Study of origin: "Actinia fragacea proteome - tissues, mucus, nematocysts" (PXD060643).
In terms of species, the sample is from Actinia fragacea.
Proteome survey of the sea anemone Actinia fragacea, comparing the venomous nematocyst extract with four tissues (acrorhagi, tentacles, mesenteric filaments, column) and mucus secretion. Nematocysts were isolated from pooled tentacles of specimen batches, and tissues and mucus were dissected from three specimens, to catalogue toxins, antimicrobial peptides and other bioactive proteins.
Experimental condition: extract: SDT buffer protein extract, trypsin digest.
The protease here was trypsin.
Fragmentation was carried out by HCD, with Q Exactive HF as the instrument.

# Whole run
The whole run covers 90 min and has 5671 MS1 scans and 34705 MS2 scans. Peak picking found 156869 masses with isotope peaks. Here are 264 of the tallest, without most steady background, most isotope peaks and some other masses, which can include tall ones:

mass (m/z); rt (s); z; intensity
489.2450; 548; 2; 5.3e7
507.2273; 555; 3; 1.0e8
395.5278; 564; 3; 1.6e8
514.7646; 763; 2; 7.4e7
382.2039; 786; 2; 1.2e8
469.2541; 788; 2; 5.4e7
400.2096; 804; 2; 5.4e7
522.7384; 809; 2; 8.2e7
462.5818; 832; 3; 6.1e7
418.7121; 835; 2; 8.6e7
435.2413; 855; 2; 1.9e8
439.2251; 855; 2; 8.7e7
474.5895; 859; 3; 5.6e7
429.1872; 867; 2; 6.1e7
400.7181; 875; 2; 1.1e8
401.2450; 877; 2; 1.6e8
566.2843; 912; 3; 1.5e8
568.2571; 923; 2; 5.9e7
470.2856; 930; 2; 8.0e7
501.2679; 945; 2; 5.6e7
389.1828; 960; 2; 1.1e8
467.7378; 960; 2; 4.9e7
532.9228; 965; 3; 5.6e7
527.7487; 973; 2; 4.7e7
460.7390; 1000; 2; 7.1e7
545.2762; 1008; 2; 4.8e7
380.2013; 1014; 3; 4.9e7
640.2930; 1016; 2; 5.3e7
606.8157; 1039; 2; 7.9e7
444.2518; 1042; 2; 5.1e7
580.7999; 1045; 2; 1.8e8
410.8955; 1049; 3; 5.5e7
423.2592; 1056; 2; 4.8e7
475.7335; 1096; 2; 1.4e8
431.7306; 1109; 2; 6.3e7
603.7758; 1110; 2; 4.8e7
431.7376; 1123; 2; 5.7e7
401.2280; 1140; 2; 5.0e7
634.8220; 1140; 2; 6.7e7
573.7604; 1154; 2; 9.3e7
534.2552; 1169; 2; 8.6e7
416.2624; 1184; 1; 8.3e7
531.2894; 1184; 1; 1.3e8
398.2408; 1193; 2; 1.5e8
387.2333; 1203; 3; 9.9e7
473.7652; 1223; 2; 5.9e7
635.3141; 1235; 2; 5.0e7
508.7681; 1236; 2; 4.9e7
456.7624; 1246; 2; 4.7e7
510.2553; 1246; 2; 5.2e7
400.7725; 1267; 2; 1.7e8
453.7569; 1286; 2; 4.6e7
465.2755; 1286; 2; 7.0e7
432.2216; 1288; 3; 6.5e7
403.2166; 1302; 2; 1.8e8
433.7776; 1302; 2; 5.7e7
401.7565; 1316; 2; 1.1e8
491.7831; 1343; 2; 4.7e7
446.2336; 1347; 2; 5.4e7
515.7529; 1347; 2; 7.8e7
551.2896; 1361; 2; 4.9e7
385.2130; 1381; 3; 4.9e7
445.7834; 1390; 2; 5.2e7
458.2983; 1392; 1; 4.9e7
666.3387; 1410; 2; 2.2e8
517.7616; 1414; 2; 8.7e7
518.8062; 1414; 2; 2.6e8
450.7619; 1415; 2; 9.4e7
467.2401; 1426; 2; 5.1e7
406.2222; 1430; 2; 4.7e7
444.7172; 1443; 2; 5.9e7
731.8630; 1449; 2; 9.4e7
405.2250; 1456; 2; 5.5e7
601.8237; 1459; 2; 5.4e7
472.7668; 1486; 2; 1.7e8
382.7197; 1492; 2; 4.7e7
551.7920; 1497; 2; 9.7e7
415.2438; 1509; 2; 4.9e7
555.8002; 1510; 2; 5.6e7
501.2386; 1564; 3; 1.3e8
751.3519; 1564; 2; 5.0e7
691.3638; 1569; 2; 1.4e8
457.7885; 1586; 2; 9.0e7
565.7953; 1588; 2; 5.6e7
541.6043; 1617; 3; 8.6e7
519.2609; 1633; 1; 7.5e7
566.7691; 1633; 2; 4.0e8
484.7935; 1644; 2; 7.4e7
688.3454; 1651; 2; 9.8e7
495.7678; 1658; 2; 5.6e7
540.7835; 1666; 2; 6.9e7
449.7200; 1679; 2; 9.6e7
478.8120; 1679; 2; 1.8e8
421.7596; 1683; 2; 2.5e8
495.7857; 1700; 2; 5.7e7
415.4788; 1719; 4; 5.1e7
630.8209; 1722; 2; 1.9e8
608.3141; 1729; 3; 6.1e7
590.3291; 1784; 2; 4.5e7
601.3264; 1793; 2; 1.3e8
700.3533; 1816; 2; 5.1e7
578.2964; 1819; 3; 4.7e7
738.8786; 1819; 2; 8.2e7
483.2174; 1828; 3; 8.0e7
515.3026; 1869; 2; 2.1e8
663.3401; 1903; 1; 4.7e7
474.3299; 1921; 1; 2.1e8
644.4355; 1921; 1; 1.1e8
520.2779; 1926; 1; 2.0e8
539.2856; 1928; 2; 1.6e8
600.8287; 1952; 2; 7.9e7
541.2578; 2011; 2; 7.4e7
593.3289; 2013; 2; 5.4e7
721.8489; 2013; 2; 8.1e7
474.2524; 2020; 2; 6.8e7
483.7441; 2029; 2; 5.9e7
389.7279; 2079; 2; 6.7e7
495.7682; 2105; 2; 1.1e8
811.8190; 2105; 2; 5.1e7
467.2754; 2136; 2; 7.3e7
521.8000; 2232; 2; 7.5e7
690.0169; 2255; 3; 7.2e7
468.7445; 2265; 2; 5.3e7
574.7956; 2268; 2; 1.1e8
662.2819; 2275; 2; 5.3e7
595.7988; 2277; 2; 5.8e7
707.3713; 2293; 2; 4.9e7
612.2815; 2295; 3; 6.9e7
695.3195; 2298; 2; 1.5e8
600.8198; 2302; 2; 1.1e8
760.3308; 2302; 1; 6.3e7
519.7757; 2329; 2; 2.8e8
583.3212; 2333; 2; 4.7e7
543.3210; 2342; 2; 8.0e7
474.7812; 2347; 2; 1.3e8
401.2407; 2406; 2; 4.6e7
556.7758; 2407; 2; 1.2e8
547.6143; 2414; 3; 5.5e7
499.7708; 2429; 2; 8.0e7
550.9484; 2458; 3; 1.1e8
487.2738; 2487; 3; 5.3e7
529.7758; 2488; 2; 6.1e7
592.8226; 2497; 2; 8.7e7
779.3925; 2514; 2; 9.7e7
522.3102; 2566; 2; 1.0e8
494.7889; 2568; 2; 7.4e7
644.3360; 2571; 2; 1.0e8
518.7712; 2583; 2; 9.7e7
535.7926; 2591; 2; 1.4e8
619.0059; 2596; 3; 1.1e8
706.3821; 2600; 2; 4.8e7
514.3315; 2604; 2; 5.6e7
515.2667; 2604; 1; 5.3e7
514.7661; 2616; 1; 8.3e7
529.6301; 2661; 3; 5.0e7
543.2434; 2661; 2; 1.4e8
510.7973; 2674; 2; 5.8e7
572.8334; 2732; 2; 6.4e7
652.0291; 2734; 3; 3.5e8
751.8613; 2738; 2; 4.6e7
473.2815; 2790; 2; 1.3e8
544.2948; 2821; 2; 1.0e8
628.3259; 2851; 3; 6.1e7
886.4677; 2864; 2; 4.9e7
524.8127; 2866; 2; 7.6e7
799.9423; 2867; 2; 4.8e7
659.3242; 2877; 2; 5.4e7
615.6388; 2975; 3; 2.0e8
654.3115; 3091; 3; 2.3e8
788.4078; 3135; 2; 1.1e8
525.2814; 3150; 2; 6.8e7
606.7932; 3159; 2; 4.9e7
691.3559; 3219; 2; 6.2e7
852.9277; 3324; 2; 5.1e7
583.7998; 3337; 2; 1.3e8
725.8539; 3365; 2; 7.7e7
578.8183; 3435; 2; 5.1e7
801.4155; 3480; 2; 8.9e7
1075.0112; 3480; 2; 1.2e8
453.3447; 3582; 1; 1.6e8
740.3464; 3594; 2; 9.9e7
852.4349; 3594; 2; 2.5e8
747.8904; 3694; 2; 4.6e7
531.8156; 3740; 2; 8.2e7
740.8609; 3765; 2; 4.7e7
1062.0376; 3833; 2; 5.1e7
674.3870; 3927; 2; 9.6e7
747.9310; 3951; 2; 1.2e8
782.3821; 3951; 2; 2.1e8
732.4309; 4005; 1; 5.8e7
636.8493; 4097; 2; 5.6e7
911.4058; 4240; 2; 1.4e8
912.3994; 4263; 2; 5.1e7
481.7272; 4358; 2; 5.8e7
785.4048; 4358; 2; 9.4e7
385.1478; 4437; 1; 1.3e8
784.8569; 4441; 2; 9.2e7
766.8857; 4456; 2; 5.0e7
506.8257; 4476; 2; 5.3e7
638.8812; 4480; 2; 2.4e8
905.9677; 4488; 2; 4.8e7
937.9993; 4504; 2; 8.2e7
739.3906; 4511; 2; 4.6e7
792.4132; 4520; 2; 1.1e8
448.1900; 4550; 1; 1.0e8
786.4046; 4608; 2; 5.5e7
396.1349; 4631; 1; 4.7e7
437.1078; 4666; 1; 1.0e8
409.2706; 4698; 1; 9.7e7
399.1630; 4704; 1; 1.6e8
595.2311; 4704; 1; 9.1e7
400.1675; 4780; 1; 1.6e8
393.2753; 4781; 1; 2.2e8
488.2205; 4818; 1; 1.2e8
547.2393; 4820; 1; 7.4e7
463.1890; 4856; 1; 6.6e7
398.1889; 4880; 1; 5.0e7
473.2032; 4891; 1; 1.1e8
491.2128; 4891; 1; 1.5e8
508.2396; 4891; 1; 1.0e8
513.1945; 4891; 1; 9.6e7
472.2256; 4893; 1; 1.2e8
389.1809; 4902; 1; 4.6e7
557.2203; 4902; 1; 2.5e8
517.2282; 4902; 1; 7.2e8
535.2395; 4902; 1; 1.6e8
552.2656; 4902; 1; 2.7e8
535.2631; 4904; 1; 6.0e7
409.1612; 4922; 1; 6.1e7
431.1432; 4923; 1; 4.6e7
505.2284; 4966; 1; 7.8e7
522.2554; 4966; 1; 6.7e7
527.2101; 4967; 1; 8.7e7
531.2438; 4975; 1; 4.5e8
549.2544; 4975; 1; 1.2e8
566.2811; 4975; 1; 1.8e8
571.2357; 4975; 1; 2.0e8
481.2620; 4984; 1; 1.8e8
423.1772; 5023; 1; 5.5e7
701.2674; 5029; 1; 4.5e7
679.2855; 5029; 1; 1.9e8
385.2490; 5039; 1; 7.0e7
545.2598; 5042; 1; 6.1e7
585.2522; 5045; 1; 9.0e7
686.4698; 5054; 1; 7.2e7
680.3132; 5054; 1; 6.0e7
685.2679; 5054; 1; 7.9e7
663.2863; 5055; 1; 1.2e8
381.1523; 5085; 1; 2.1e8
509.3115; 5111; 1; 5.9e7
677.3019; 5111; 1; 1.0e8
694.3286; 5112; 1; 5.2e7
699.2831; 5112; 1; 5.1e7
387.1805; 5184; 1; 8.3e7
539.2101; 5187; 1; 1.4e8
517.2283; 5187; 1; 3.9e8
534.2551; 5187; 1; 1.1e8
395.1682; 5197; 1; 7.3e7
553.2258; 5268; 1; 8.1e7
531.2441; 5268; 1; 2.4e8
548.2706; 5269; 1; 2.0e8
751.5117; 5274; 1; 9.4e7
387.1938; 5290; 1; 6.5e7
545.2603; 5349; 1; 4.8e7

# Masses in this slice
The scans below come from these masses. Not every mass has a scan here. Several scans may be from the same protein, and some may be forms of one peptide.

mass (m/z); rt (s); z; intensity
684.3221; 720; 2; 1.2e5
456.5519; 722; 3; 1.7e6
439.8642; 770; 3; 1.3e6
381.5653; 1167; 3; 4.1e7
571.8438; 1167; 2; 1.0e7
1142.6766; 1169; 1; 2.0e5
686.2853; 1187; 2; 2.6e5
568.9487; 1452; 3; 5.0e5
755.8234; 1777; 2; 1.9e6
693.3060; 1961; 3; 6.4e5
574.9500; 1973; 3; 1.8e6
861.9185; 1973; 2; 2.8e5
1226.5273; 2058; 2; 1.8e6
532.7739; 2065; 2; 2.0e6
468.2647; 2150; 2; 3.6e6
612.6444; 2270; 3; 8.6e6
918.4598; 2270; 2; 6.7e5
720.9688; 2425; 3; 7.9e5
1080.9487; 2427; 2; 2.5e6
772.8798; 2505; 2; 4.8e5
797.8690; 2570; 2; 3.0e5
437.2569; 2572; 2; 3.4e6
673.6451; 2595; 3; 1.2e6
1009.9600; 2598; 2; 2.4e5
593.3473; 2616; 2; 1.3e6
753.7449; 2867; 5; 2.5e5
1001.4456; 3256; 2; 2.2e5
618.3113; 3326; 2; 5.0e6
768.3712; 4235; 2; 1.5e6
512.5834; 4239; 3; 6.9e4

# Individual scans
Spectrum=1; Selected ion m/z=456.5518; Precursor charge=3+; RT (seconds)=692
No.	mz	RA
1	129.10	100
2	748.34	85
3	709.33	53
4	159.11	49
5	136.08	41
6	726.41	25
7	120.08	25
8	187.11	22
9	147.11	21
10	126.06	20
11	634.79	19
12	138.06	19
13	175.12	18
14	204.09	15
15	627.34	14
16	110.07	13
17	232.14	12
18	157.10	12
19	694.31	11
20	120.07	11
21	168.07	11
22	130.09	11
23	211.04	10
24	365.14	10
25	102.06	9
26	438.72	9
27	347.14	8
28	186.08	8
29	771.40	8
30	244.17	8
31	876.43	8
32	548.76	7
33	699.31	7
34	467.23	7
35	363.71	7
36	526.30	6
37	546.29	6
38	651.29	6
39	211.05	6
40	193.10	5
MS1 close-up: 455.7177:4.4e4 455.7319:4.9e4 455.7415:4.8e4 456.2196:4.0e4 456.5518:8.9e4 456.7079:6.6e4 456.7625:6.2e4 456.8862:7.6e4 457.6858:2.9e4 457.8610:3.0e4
Candidate: VGDGYKPC(+57.02)GSTAR
Estimated probability: 99%
Marked peaks: {"a2": 129.10, "imm(Y)": 136.08, "b2": 157.10, "y1": 175.12, "y8^2+": 438.72, "y10^2+": 548.76, "y12^2+": 634.79, "y6": 651.29, "y7": 748.34, "y8": 876.43}

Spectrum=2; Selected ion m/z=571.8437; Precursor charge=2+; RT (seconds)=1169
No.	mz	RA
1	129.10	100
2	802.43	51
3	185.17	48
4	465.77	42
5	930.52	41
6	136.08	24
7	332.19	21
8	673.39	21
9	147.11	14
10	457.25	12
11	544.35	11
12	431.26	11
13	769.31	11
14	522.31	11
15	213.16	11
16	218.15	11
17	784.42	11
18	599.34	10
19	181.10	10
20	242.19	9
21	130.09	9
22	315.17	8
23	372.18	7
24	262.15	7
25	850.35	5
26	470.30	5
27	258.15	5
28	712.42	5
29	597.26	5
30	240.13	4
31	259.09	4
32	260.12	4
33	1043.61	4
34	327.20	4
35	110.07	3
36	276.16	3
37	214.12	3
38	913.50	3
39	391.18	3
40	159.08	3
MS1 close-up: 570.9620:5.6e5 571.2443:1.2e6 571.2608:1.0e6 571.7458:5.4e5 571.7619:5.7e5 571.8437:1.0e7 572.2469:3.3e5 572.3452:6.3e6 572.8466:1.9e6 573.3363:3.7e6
Candidate: VLKEELVNAK
Estimated probability: 99%
Marked peaks: {"y1-18": 129.10, "y1-17": 130.09, "y1": 147.11, "a2": 185.17, "b2": 213.16, "internal VN": 214.12, "y2": 218.15, "internal KE-18": 240.13, "internal LK": 242.19, "internal KE": 258.15, "internal EE": 259.09, "y3-17": 315.17, "internal LVN": 327.20, "y3": 332.19, "internal EEL": 372.18, "y4": 431.26, "y8-17^2+": 457.25, "y8^2+": 465.77, "b4": 470.30, "y9^2+": 522.31, "y5": 544.35, "b5": 599.34, "y6": 673.39, "b6": 712.42, "y7-18": 784.42, "y7": 802.43, "y8-17": 913.50, "y8": 930.52, "y9": 1043.61}

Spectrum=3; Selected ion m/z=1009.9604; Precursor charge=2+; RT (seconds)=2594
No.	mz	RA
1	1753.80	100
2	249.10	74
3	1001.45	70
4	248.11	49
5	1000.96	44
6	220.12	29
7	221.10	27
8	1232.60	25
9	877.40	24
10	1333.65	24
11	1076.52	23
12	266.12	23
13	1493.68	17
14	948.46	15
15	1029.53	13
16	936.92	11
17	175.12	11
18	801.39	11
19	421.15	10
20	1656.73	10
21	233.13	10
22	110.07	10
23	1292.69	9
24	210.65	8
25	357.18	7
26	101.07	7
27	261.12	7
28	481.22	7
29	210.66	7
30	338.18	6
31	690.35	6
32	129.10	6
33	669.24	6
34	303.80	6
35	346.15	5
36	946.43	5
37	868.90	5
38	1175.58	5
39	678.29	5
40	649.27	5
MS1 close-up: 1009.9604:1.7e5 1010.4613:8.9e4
Candidate: QHPYC(+57.02)TGVQFSNYVYR
Estimated probability: 99%
Marked peaks: {"a1": 101.07, "imm(H)": 110.07, "y1": 175.12, "internal PY-28": 233.13, "b2-18": 248.11, "b2-17": 249.10, "internal PY": 261.12, "b2": 266.12, "y2": 338.18, "b3-17": 346.15, "internal PYC(+57.02)": 421.15, "b5-17": 669.24, "internal PYC(+57.02)TGV": 678.29, "y6": 801.39, "y14-17^2+": 868.90, "y14^2+": 877.40, "y15-18^2+": 936.92, "y7": 948.46, "p-18^2+": 1000.96, "p-17^2+": 1001.45, "y8": 1076.52, "y9": 1175.58, "y10": 1232.60, "y11": 1333.65, "y12": 1493.68, "y14": 1753.80}

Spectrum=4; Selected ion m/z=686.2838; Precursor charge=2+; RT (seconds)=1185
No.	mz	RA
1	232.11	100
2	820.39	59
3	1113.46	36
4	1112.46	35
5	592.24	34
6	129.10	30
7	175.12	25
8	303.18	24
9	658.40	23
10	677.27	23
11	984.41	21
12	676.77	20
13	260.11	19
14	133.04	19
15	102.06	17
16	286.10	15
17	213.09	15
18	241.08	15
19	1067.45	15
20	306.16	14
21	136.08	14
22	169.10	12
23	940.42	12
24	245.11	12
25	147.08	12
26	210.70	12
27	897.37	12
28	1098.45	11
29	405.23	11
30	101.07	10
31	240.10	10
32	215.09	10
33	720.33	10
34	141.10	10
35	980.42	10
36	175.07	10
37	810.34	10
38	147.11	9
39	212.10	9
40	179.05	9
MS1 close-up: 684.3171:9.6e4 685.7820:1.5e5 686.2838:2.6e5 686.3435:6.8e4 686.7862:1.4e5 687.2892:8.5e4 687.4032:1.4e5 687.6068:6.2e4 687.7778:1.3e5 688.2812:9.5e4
Candidate: QEESSNC(+57.02)MVMR via the M+1 peak
Estimated probability: 80%
Marked peaks: {"a1": 101.07, "imm(E)": 102.06, "imm(C(cam))": 133.04, "y1": 175.12, "b2-18": 240.10, "b2-17": 241.08, "y2": 306.16, "y3": 405.23, "p-18^2+": 676.77, "p-17^2+": 677.27, "y6": 810.34, "y7": 897.37, "y8": 984.41, "y9": 1113.46}

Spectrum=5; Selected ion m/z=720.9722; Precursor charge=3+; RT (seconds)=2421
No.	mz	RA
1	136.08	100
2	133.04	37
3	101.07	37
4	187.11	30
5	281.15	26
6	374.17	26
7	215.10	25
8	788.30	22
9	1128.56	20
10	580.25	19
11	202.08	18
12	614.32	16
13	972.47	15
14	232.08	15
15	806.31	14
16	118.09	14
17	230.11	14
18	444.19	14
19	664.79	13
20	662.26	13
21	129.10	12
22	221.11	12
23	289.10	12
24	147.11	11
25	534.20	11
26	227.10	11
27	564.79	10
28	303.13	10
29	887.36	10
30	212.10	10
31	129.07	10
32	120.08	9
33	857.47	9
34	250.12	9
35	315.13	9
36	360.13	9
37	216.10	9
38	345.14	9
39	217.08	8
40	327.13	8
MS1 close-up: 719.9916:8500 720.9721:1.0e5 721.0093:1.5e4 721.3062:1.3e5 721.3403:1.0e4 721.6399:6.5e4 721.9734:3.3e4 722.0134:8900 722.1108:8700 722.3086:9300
Candidate: SSQAC(+57.02)GAGSVAC(+57.02)AGADTQSNYV
Estimated probability: 90%
Marked peaks: {"imm(Q)": 101.07, "y1": 118.09, "imm(C(cam))": 133.04, "imm(Y)": 136.08, "internal AGS": 216.10, "y2": 281.15, "internal AC(+57.02)G": 289.10, "b3": 303.13, "internal AGAD": 315.13, "internal DTQ-18": 327.13, "internal DTQ": 345.14, "internal QAC(+57.02)": 360.13, "b4": 374.17, "b5": 534.20, "b7": 662.26, "b9-18": 788.30, "b9": 806.31, "b10-18": 887.36}

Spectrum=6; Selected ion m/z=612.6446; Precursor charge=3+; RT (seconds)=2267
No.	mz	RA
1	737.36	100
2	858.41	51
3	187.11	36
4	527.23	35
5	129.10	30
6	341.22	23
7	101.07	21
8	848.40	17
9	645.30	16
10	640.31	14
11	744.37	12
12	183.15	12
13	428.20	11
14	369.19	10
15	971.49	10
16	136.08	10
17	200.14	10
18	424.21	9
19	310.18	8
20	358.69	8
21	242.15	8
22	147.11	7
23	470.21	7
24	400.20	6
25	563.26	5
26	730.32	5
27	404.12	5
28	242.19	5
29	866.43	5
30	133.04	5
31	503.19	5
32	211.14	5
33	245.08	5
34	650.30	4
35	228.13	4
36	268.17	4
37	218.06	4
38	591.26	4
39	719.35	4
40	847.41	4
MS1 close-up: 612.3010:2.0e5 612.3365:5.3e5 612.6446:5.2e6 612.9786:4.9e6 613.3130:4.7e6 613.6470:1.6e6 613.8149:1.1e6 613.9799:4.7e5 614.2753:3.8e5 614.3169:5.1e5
Candidate: LKGAC(+57.02)DVNIQPIGC(+57.02)YK
Estimated probability: 99%
Marked peaks: {"imm(Q)": 101.07, "y1-18": 129.10, "imm(C(cam))": 133.04, "imm(Y)": 136.08, "y1": 147.11, "internal PI-28": 183.15, "internal NI-28": 200.14, "internal PI": 211.14, "internal GC(+57.02)": 218.06, "internal NI": 228.13, "internal IQ": 242.15, "b2": 242.19, "internal PIG": 268.17, "y2": 310.18, "y6^2+": 369.19, "internal GAC(+57.02)D": 404.12, "internal PIGC(+57.02)": 428.20, "y3": 470.21, "y4": 527.23, "internal PIGC(+57.02)Y": 591.26, "y5": 640.31, "b6": 645.30, "y6": 737.36, "b7": 744.37, "y7-17": 848.40, "b8": 858.41, "b9": 971.49}

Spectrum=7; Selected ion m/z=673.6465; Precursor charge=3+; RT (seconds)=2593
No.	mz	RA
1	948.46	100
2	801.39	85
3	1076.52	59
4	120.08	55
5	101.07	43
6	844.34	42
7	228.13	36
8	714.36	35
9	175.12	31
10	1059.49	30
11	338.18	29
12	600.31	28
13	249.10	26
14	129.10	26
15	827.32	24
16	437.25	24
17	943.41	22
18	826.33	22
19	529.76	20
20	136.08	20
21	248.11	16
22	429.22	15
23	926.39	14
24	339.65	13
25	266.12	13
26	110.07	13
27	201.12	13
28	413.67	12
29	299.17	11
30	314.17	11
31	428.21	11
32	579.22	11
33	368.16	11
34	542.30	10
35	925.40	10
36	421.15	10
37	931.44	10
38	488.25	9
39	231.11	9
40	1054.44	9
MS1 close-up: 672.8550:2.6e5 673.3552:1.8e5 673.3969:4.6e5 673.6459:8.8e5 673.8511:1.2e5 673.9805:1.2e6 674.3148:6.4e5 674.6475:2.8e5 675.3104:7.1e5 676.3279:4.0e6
Same neutral mass as scan 3, at another charge and at about the same time. Shared peaks include that scan's b2, y1, y2, y6, y7 and y8.
Candidate: QHPYC(+57.02)TGVQFSNYVYR
Estimated probability: 99%
Marked peaks: {"a1": 101.07, "imm(H)": 110.07, "imm(F)": 120.08, "imm(Y)": 136.08, "y1": 175.12, "internal VQ": 228.13, "b2-18": 248.11, "b2-17": 249.10, "b2": 266.12, "y2": 338.18, "b7-18^2+": 413.67, "internal PYC(+57.02)": 421.15, "y3": 437.25, "y8-18^2+": 529.76, "internal PYC(+57.02)TG": 579.22, "y4": 600.31, "y5": 714.36, "y6": 801.39, "b7-18": 826.33, "b7-17": 827.32, "b7": 844.34, "b8-18": 925.40, "b8-17": 926.39, "y7-17": 931.44, "b8": 943.41, "y7": 948.46, "b9-17": 1054.44, "y8-17": 1059.49, "y8": 1076.52}

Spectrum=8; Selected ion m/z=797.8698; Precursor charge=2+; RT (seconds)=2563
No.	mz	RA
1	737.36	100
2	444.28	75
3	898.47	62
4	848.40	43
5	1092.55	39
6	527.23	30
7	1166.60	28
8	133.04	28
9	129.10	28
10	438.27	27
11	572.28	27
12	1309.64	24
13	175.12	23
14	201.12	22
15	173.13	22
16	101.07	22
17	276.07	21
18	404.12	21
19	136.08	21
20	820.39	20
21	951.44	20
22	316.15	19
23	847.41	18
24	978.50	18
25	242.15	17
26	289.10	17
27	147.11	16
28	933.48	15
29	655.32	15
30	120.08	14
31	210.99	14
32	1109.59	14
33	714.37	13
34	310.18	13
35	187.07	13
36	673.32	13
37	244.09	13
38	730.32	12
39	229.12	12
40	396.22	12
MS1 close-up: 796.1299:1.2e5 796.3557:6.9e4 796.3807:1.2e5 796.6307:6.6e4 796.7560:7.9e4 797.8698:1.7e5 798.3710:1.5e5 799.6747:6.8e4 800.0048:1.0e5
Relative to scan 6, the neutral mass is about 241.19 Da lighter. Recurring here: that scan's y1, y2, y4 and y6. Shifted by that mass: scan 6's b6 to 404.12 (b4 here), b9 to 730.32 (b7 here).
Candidate: GAC(+57.02)DVNIQPIGC(+57.02)YK
Estimated probability: 99%
Marked peaks: {"a2": 101.07, "y1-18": 129.10, "imm(C(cam))": 133.04, "imm(Y)": 136.08, "y1": 147.11, "b3": 289.10, "y2": 310.18, "internal QPIG": 396.22, "b4": 404.12, "y4": 527.23, "b7": 730.32, "y6": 737.36, "y7-17": 848.40, "y8": 978.50, "y9": 1092.55}

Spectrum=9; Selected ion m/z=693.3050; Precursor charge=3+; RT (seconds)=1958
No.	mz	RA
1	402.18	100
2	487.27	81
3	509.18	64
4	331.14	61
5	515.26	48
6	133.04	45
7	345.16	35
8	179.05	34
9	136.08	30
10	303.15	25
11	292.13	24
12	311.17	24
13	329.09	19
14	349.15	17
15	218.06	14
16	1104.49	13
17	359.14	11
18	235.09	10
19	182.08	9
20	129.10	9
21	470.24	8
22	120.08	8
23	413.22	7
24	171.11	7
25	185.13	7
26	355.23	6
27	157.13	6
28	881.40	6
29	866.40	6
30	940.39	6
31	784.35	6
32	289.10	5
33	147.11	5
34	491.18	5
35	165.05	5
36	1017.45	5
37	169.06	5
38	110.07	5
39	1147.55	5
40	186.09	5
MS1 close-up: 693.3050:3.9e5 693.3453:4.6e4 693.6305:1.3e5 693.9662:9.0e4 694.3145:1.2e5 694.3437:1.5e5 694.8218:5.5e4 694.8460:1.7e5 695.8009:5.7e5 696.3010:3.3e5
Candidate: EGC(+57.02)FADNHNDNARPLANY
Estimated probability: 60%
Marked peaks: {"imm(H)": 110.07, "imm(F)": 120.08, "imm(C(cam))": 133.04, "imm(Y)": 136.08, "b2-18": 169.06, "y1": 182.08, "b3-18": 329.09, "y14-17^2+": 784.35, "y15^2+": 866.40, "b17-17^2+": 940.39, "y10": 1147.55}

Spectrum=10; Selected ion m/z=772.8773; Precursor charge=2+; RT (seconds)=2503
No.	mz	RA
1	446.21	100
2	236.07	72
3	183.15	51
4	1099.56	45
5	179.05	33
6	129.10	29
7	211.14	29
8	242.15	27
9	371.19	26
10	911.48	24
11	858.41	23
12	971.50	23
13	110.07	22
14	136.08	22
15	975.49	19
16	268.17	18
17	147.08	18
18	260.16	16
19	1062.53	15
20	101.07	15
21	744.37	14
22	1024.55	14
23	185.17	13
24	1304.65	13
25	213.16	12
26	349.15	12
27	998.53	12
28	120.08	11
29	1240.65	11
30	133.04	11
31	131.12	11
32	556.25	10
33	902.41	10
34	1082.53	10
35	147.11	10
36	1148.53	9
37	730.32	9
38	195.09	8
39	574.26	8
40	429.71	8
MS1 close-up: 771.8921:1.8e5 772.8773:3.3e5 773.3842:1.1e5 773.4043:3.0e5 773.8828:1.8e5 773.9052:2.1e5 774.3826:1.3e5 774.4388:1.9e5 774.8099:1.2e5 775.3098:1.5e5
Compared with scan 6, the neutral mass is about 291.17 Da lighter. Shared peaks include scan 6's b7, b8 and b9.
Candidate: LKGAC(+57.02)DVNIQPIGC(+57.02)
Estimated probability: 90%
Marked peaks: {"imm(Q)": 101.07, "imm(C(cam))": 133.04, "y1": 179.05, "internal PI-28": 183.15, "internal PI": 211.14, "y2": 236.07, "internal IQ": 242.15, "internal PIG": 268.17, "y3": 349.15, "b8^2+": 429.71, "y4": 446.21, "y5": 574.26, "b7": 744.37, "b8": 858.41, "b9": 971.50, "b10-17": 1082.53, "b10": 1099.56}

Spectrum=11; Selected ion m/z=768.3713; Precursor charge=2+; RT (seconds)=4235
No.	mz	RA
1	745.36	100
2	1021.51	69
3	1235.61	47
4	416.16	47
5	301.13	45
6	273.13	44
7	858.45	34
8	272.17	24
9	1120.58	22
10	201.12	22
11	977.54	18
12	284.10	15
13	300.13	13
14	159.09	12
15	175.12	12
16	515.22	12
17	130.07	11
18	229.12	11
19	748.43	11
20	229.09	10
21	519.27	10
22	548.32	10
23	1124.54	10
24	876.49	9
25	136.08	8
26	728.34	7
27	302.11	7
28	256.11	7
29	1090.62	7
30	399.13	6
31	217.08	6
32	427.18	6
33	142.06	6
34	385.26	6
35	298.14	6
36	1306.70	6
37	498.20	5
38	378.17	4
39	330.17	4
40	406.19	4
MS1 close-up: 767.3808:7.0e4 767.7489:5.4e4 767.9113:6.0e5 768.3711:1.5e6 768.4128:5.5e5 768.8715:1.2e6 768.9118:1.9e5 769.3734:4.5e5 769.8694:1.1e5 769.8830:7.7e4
Candidate: NWDVYLPELAC(+57.02)R
Estimated probability: 99%
Marked peaks: {"imm(Y)": 136.08, "imm(W)": 159.09, "y1": 175.12, "a2": 273.13, "b2-17": 284.10, "b2": 301.13, "internal WD": 302.11, "internal DVY": 378.17, "b3-17": 399.13, "y3": 406.19, "b3": 416.16, "b4-17": 498.20, "b4": 515.22, "y4": 519.27, "y6-17": 728.34, "y6": 745.36, "y7": 858.45, "y8": 1021.51, "y9": 1120.58, "y10": 1235.61}

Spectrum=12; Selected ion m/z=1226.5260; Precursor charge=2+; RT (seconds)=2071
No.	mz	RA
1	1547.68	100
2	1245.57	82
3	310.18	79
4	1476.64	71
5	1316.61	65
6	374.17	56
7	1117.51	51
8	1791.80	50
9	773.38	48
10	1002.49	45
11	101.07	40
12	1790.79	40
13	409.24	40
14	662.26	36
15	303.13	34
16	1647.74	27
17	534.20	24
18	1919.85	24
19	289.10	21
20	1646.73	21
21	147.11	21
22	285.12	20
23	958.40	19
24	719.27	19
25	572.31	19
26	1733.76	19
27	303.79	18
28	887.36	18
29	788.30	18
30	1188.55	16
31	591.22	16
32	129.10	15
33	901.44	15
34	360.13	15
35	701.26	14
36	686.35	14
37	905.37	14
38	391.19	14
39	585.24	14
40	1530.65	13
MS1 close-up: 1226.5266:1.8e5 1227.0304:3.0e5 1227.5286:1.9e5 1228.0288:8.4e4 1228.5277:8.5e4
Compared with scan 5, the neutral mass is about 291.14 Da heavier. Recurring here: that scan's b3, b4, b5 and b7. Shifted by that mass: that scan's y2 to 572.31 (y4 here).
Candidate: SSQAC(+57.02)GAGSVAC(+57.02)AGADTQSNYVYK
Estimated probability: 99%
Marked peaks: {"imm(Q)": 101.07, "y1-18": 129.10, "y1": 147.11, "b3-18": 285.12, "internal AC(+57.02)G": 289.10, "b3": 303.13, "y2": 310.18, "internal QAC(+57.02)": 360.13, "b4": 374.17, "y3": 409.24, "b5": 534.20, "y4": 572.31, "b6": 591.22, "b7": 662.26, "y5": 686.35, "b8-18": 701.26, "b8": 719.27, "y6": 773.38, "b9-18": 788.30, "b10-18": 887.36, "y7": 901.44, "b10": 905.37, "b11-18": 958.40, "y8": 1002.49, "y9": 1117.51, "y10": 1188.55, "y11": 1245.57, "y12": 1316.61, "y13": 1476.64, "y14-17": 1530.65, "y14": 1547.68, "y15": 1646.73, "y15 13C": 1647.74, "y16": 1733.76, "y17": 1790.79, "y17 13C": 1791.80}

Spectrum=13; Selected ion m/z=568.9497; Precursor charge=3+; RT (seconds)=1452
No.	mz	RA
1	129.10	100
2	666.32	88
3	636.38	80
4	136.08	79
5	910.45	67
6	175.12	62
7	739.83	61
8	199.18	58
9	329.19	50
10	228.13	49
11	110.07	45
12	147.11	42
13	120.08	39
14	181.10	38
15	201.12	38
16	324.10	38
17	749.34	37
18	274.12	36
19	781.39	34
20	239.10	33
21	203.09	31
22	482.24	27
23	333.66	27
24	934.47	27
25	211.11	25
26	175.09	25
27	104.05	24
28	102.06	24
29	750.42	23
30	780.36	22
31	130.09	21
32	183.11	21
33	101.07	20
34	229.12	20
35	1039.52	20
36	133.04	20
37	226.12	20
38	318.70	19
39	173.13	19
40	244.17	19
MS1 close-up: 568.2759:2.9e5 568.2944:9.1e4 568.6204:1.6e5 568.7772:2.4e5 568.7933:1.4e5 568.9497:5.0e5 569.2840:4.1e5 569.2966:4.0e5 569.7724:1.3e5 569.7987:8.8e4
Candidate: LLNDRDPTNPSYSGR
Estimated probability: 90%
Marked peaks: {"imm(Y)": 136.08, "y1": 175.12, "a2": 199.18, "y6^2+": 333.66, "y4": 482.24, "y6": 666.32, "y13^2+": 739.83, "y7": 780.36, "b9": 1039.52}

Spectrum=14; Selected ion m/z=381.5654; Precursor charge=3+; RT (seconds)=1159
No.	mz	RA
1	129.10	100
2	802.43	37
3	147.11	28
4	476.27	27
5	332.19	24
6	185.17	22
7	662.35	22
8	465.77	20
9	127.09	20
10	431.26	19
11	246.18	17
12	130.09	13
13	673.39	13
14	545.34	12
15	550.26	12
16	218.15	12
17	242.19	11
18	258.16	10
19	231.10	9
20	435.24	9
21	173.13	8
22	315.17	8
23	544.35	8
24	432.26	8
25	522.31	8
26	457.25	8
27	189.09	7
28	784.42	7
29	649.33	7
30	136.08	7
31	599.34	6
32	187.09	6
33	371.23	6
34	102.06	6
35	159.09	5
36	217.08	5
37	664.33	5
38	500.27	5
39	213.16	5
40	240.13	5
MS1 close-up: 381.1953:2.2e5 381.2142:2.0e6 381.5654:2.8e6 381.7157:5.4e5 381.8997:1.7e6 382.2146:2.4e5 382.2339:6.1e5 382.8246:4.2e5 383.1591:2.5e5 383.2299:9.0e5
The same neutral mass as scan 2, at another charge and at about the same time. The peaks in common include scan 2's y2, y3, y4, y5, y6, y7, y8^2+ and y9^2+.
Candidate: VLKEELVNAK
Estimated probability: 99%
Marked peaks: {"imm(E)": 102.06, "y1-18": 129.10, "y1-17": 130.09, "y1": 147.11, "a2": 185.17, "b2": 213.16, "y2": 218.15, "internal LK": 242.19, "y3-17": 315.17, "y3": 332.19, "internal LKE": 371.23, "y4": 431.26, "y8-17^2+": 457.25, "y8^2+": 465.77, "internal LKEE": 500.27, "y9^2+": 522.31, "y5": 544.35, "b5": 599.34, "y6": 673.39, "y7-18": 784.42, "y7": 802.43}

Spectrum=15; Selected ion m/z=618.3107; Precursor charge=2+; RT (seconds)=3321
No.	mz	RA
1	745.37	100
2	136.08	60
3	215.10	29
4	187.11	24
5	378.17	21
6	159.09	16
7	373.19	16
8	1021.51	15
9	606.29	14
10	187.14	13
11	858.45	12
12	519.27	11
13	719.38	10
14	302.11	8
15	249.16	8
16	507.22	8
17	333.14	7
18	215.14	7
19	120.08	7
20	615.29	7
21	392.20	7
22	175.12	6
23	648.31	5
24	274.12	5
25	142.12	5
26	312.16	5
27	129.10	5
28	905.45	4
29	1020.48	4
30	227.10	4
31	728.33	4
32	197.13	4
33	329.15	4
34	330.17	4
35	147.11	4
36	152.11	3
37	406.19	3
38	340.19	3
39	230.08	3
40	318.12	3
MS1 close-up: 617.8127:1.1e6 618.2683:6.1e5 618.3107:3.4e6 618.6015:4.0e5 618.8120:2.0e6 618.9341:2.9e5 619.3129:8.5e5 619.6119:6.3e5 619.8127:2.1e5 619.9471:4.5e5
Against scan 11, this peptide measures about 300.12 Da lighter. Shared peaks include scan 11's y1, y3, y4, y6, y7 and y8. Moved by the same mass: that scan's b4 to 215.10 (b2 here).
Candidate: DVYLPELAC(+57.02)R
Estimated probability: 99%
Marked peaks: {"imm(Y)": 136.08, "y1": 175.12, "a2": 187.11, "b2": 215.10, "internal PE": 227.10, "y2-17": 318.12, "internal LPE": 340.19, "y6^2+": 373.19, "b3": 378.17, "y3": 406.19, "y4": 519.27, "y5": 648.31, "y6-17": 728.33, "y6": 745.37, "y7": 858.45, "y8": 1021.51}

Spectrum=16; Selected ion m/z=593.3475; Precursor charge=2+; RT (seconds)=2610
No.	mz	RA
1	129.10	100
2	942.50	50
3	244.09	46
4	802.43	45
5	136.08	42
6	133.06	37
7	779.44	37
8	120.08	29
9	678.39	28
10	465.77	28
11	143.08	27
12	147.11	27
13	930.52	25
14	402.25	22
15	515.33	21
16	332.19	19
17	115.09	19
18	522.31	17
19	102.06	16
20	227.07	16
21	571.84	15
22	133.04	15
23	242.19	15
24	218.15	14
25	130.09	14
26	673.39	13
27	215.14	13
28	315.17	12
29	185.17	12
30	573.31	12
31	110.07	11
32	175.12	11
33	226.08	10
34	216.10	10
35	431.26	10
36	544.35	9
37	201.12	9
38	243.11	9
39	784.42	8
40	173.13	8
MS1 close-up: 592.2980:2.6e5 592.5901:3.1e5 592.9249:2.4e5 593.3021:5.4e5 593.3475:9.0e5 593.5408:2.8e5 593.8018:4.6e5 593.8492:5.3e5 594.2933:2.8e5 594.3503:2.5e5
Compared with scan 14, the neutral mass is about 43.01 Da heavier. Shared peaks include that scan's y2, y3, y4, y5, y6, y7, y8^2+ and y9^2+.
Candidate: (+43.01)-VLKEELVNAK
Estimated probability: 90%
Marked peaks: {"imm(E)": 102.06, "a1": 115.09, "y1-18": 129.10, "y1-17": 130.09, "b1": 143.08, "y1": 147.11, "y2-17": 201.12, "y2": 218.15, "y3-17": 315.17, "y3": 332.19, "y4": 431.26, "y8^2+": 465.77, "y9^2+": 522.31, "y5": 544.35, "y6": 673.39, "y7-18": 784.42, "y7": 802.43, "y8": 930.52}

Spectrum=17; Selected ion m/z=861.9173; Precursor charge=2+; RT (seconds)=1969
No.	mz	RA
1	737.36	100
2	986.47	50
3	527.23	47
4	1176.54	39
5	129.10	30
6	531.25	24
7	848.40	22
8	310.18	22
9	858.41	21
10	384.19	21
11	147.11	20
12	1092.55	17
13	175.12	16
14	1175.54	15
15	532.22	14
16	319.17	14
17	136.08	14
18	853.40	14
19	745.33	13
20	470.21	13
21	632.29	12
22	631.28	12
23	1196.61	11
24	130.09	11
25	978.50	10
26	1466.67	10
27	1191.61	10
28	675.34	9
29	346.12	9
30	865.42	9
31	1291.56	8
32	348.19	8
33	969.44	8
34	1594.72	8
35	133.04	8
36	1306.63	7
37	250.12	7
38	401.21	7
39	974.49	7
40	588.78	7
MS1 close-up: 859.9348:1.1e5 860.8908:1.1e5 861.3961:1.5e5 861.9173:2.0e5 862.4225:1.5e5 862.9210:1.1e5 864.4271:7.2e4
Against scan 6, this peptide measures about 113.09 Da lighter. Recurring here: scan 6's y1, y2, y3, y4 and y6. Moved by the same mass: that scan's b6 to 532.22 (b5 here), b7 to 631.28 (b6 here), b8 to 745.33 (b7 here), b9 to 858.41 (b8 here).
Candidate: KGAC(+57.02)DVNIQPIGC(+57.02)YK
Estimated probability: 99%
Marked peaks: {"y1-18": 129.10, "y1-17": 130.09, "imm(C(cam))": 133.04, "imm(Y)": 136.08, "y1": 147.11, "y2": 310.18, "y3": 470.21, "y4": 527.23, "b5": 532.22, "b6": 631.28, "y6": 737.36, "b7": 745.33, "y7-17": 848.40, "p-17^2+": 853.40, "b8": 858.41, "y7": 865.42, "b9-17": 969.44, "y8": 978.50, "b9": 986.47, "y9": 1092.55, "y10": 1191.61, "b11": 1196.61, "y11": 1306.63, "y12": 1466.67, "y14": 1594.72}

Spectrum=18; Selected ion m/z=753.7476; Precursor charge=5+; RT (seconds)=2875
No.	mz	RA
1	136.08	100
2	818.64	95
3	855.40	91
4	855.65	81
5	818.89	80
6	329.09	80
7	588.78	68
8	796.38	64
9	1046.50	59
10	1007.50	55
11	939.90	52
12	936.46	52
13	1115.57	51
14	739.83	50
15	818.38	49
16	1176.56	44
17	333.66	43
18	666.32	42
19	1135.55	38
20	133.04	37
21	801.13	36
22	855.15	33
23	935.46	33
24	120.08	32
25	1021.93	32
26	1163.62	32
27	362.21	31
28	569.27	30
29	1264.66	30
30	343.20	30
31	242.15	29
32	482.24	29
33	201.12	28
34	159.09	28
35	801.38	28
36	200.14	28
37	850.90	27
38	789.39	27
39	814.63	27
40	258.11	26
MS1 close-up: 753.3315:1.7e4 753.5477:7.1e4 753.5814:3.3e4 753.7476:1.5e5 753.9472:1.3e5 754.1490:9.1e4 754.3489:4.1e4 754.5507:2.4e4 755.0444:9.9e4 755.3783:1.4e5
Candidate: EGC(+57.02)FADNHNDNARPLANYLLNDRDPTNPSYSGR via the M+1 peak
Estimated probability: 55%
Marked peaks: {"imm(F)": 120.08, "imm(C(cam))": 133.04, "imm(Y)": 136.08, "b3-18": 329.09, "y6^2+": 333.66, "y4": 482.24, "y5": 569.27, "y6": 666.32, "y13^2+": 739.83, "y14^2+": 796.38, "b17-18^2+": 939.90, "b18-17^2+": 1021.93}

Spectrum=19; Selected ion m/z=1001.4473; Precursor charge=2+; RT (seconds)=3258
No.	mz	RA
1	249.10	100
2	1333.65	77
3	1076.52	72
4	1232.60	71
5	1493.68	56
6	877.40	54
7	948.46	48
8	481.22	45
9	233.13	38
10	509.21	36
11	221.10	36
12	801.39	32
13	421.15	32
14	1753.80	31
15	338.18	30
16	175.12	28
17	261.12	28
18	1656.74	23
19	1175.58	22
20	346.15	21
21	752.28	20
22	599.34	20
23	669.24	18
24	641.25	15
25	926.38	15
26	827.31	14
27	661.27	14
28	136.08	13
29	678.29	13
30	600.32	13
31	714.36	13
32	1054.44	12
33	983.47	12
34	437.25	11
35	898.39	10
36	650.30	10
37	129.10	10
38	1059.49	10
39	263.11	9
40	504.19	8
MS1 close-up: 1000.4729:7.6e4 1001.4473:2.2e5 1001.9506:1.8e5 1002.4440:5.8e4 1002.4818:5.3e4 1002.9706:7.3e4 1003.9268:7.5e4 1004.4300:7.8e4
Compared with scan 3, the neutral mass is about 17.03 Da lighter. Recurring here: scan 3's y7, y8, y9, y10, y11, y12, y14 and y14^2+. Moved by the same mass: scan 3's b2 to 249.10.
Candidate: (-17.03)-QHPYC(+57.02)TGVQFSNYVYR
Estimated probability: 99%
Marked peaks: {"imm(Y)": 136.08, "y1": 175.12, "a2": 221.10, "internal PY-28": 233.13, "b2": 249.10, "internal PY": 261.12, "y2": 338.18, "b3": 346.15, "internal PYC(+57.02)": 421.15, "y3": 437.25, "a4": 481.22, "b4": 509.21, "y4": 600.32, "a5": 641.25, "b5": 669.24, "internal PYC(+57.02)TGV": 678.29, "y5": 714.36, "b6-18": 752.28, "y6": 801.39, "b7": 827.31, "y14^2+": 877.40, "a8": 898.39, "b8": 926.38, "y7": 948.46, "b9": 1054.44, "y8-17": 1059.49, "y8": 1076.52, "y9": 1175.58, "y10": 1232.60, "y11": 1333.65, "y12": 1493.68, "y13": 1656.74, "y14": 1753.80}

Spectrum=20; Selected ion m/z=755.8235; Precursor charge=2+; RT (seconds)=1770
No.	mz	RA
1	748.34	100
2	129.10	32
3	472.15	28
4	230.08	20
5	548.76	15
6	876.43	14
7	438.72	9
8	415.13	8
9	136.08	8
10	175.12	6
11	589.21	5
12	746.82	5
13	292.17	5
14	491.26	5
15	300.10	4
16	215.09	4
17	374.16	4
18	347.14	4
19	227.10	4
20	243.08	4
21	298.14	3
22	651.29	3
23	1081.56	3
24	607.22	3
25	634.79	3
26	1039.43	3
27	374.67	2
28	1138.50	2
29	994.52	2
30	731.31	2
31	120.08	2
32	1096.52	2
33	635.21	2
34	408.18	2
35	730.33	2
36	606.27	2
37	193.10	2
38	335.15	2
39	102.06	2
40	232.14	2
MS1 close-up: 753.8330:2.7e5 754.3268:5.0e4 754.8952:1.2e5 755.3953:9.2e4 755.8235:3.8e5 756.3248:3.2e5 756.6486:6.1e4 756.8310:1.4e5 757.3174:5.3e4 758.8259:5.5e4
Against scan 1, this peptide measures about 143.00 Da heavier. The peaks in common include scan 1's y1, y6, y7, y8, y8^2+, y10^2+ and y12^2+. Moved by the same mass: that scan's b2 to 300.10 (b3 here).
Candidate: C(+39.99)VGDGYKPC(+57.02)GSTAR
Estimated probability: 75%
Marked peaks: {"imm(Y)": 136.08, "y1": 175.12, "a2": 215.09, "internal GDG": 230.08, "b2": 243.08, "internal YK": 292.17, "b3": 300.10, "y7^2+": 374.67, "b4": 415.13, "y8^2+": 438.72, "b5": 472.15, "y5": 491.26, "y10^2+": 548.76, "y11^2+": 606.27, "a6": 607.22, "y12^2+": 634.79, "b6": 635.21, "y6": 651.29, "y7-18": 730.33, "y7-17": 731.31, "p-18^2+": 746.82, "y7": 748.34, "y8": 876.43, "y10": 1096.52}

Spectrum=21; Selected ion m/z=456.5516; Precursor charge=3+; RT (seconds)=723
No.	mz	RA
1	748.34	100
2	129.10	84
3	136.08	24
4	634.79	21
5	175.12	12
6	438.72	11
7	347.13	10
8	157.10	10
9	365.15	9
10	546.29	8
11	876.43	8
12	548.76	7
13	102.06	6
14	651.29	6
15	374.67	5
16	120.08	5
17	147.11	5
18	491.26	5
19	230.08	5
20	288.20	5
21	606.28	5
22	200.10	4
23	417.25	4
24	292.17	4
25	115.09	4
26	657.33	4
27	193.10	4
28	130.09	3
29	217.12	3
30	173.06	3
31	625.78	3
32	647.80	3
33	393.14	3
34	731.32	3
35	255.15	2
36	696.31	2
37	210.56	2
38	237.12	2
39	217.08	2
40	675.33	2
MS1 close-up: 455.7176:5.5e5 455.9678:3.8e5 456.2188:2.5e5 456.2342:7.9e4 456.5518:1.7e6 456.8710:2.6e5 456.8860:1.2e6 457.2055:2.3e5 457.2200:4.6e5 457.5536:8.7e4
The same precursor as scan 1. Shared peaks include scan 1's b2, y1, y6, y7, y8, y8^2+, y10^2+ and y12^2+.
Candidate: VGDGYKPC(+57.02)GSTAR
Estimated probability: 99%
Marked peaks: {"a2": 129.10, "imm(Y)": 136.08, "b2": 157.10, "internal GD": 173.06, "y1": 175.12, "internal GDG": 230.08, "y5-18^2+": 237.12, "internal YK": 292.17, "y7^2+": 374.67, "internal GDGY": 393.14, "y8^2+": 438.72, "y5": 491.26, "y10^2+": 548.76, "y11^2+": 606.28, "y12-18^2+": 625.78, "y12^2+": 634.79, "y6": 651.29, "y7-17": 731.32, "y7": 748.34, "y8": 876.43}

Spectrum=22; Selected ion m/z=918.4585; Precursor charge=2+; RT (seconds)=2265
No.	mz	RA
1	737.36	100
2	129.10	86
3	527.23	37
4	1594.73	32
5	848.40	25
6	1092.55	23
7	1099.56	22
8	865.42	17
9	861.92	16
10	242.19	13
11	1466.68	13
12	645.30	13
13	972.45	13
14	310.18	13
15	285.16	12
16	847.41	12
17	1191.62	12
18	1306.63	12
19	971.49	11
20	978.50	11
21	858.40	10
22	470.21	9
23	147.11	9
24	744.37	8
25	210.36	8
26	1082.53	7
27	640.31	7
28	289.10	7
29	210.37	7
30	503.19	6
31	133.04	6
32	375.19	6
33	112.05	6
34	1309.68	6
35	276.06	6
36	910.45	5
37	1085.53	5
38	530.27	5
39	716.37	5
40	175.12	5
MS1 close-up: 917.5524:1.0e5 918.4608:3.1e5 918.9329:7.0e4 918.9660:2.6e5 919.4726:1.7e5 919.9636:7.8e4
The same neutral mass as scan 6, at another charge and at about the same time. The peaks in common include that scan's b8, b9, y1, y2, y3, y4, y5 and y6.
Candidate: LKGAC(+57.02)DVNIQPIGC(+57.02)YK
Estimated probability: 90%
Marked peaks: {"y1-18": 129.10, "imm(C(cam))": 133.04, "y1": 147.11, "b2": 242.19, "internal C(+57.02)D": 276.06, "internal GAC(+57.02)": 289.10, "y2": 310.18, "y3": 470.21, "y4": 527.23, "b5": 530.27, "y5": 640.31, "b6": 645.30, "a7": 716.37, "y6": 737.36, "b7": 744.37, "y7-17": 848.40, "b8": 858.40, "y15^2+": 861.92, "y7": 865.42, "b9": 971.49, "y8": 978.50, "b10-17": 1082.53, "y9": 1092.55, "b10": 1099.56, "y10": 1191.62, "y11": 1306.63, "b12": 1309.68, "y12": 1466.68, "y14": 1594.73}

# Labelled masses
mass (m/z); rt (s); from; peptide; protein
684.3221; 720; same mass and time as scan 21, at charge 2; VGDGYKPC(+57.02)GSTAR; Uncharacterized protein LOC116288607 (A0A6P8HF99)
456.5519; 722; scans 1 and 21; VGDGYKPC(+57.02)GSTAR; Uncharacterized protein LOC116288607 (A0A6P8HF99)
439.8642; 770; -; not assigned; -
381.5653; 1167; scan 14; VLKEELVNAK; Uncharacterized protein LOC116288607 (A0A6P8HF99)
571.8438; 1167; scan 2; VLKEELVNAK; Uncharacterized protein LOC116288607 (A0A6P8HF99)
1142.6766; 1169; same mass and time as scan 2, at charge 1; VLKEELVNAK; Uncharacterized protein LOC116288607 (A0A6P8HF99)
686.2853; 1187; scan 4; QEESSNC(+57.02)MVMR via the M+1 peak (uncertain); -
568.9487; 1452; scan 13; LLNDRDPTNPSYSGR; Uncharacterized protein LOC116288607 (A0A6P8HF99)
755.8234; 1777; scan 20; C(+39.99)VGDGYKPC(+57.02)GSTAR (uncertain); Uncharacterized protein LOC116288607 (A0A6P8HF99), if the peptide is right
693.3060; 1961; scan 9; EGC(+57.02)FADNHNDNARPLANY (uncertain); Uncharacterized protein LOC116288607 (A0A6P8HF99), if the peptide is right
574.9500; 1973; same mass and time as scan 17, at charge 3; KGAC(+57.02)DVNIQPIGC(+57.02)YK; Uncharacterized protein LOC116288607 (A0A6P8HF99)
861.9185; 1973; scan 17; KGAC(+57.02)DVNIQPIGC(+57.02)YK; Uncharacterized protein LOC116288607 (A0A6P8HF99)
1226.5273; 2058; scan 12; SSQAC(+57.02)GAGSVAC(+57.02)AGADTQSNYVYK; Uncharacterized protein LOC116288607 (A0A6P8HF99)
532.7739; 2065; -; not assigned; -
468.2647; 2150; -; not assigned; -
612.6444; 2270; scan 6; LKGAC(+57.02)DVNIQPIGC(+57.02)YK; Uncharacterized protein LOC116288607 (A0A6P8HF99)
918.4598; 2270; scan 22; LKGAC(+57.02)DVNIQPIGC(+57.02)YK; Uncharacterized protein LOC116288607 (A0A6P8HF99)
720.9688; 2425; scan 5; SSQAC(+57.02)GAGSVAC(+57.02)AGADTQSNYV; Uncharacterized protein LOC116288607 (A0A6P8HF99)
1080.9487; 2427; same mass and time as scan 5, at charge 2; SSQAC(+57.02)GAGSVAC(+57.02)AGADTQSNYV; Uncharacterized protein LOC116288607 (A0A6P8HF99)
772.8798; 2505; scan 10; LKGAC(+57.02)DVNIQPIGC(+57.02); Uncharacterized protein LOC116288607 (A0A6P8HF99)
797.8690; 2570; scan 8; GAC(+57.02)DVNIQPIGC(+57.02)YK; Uncharacterized protein LOC116288607 (A0A6P8HF99)
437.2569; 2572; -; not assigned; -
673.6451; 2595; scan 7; QHPYC(+57.02)TGVQFSNYVYR; Uncharacterized protein LOC116288607 (A0A6P8HF99)
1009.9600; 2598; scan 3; QHPYC(+57.02)TGVQFSNYVYR; Uncharacterized protein LOC116288607 (A0A6P8HF99)
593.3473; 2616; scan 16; (+43.01)-VLKEELVNAK; Uncharacterized protein LOC116288607 (A0A6P8HF99)
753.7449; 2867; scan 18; EGC(+57.02)FADNHNDNARPLANYLLNDRDPTNPSYSGR via the M+1 peak (uncertain); Uncharacterized protein LOC116288607 (A0A6P8HF99), if the peptide is right
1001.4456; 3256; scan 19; (-17.03)-QHPYC(+57.02)TGVQFSNYVYR; Uncharacterized protein LOC116288607 (A0A6P8HF99)
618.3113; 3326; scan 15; DVYLPELAC(+57.02)R; Uncharacterized protein LOC116288607 (A0A6P8HF99)
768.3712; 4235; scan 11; NWDVYLPELAC(+57.02)R; Uncharacterized protein LOC116288607 (A0A6P8HF99)
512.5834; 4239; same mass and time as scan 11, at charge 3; NWDVYLPELAC(+57.02)R; Uncharacterized protein LOC116288607 (A0A6P8HF99)

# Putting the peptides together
- Scans 1, 2, 3, 5, 6, 7, 8, 10, 11, 12, 13, 14, 15, 16, 17, 19, 21 and 22: 12 peptides of Uncharacterized protein LOC116288607 (LOC116288607, A0A6P8HF99, Actinia tenebrosa). These scans cover residues 128-140, 184-198, 204-215, 265-296, 303-312 and 383-406 of its 431 residues. Scans 9, 18 and 20 may belong here too.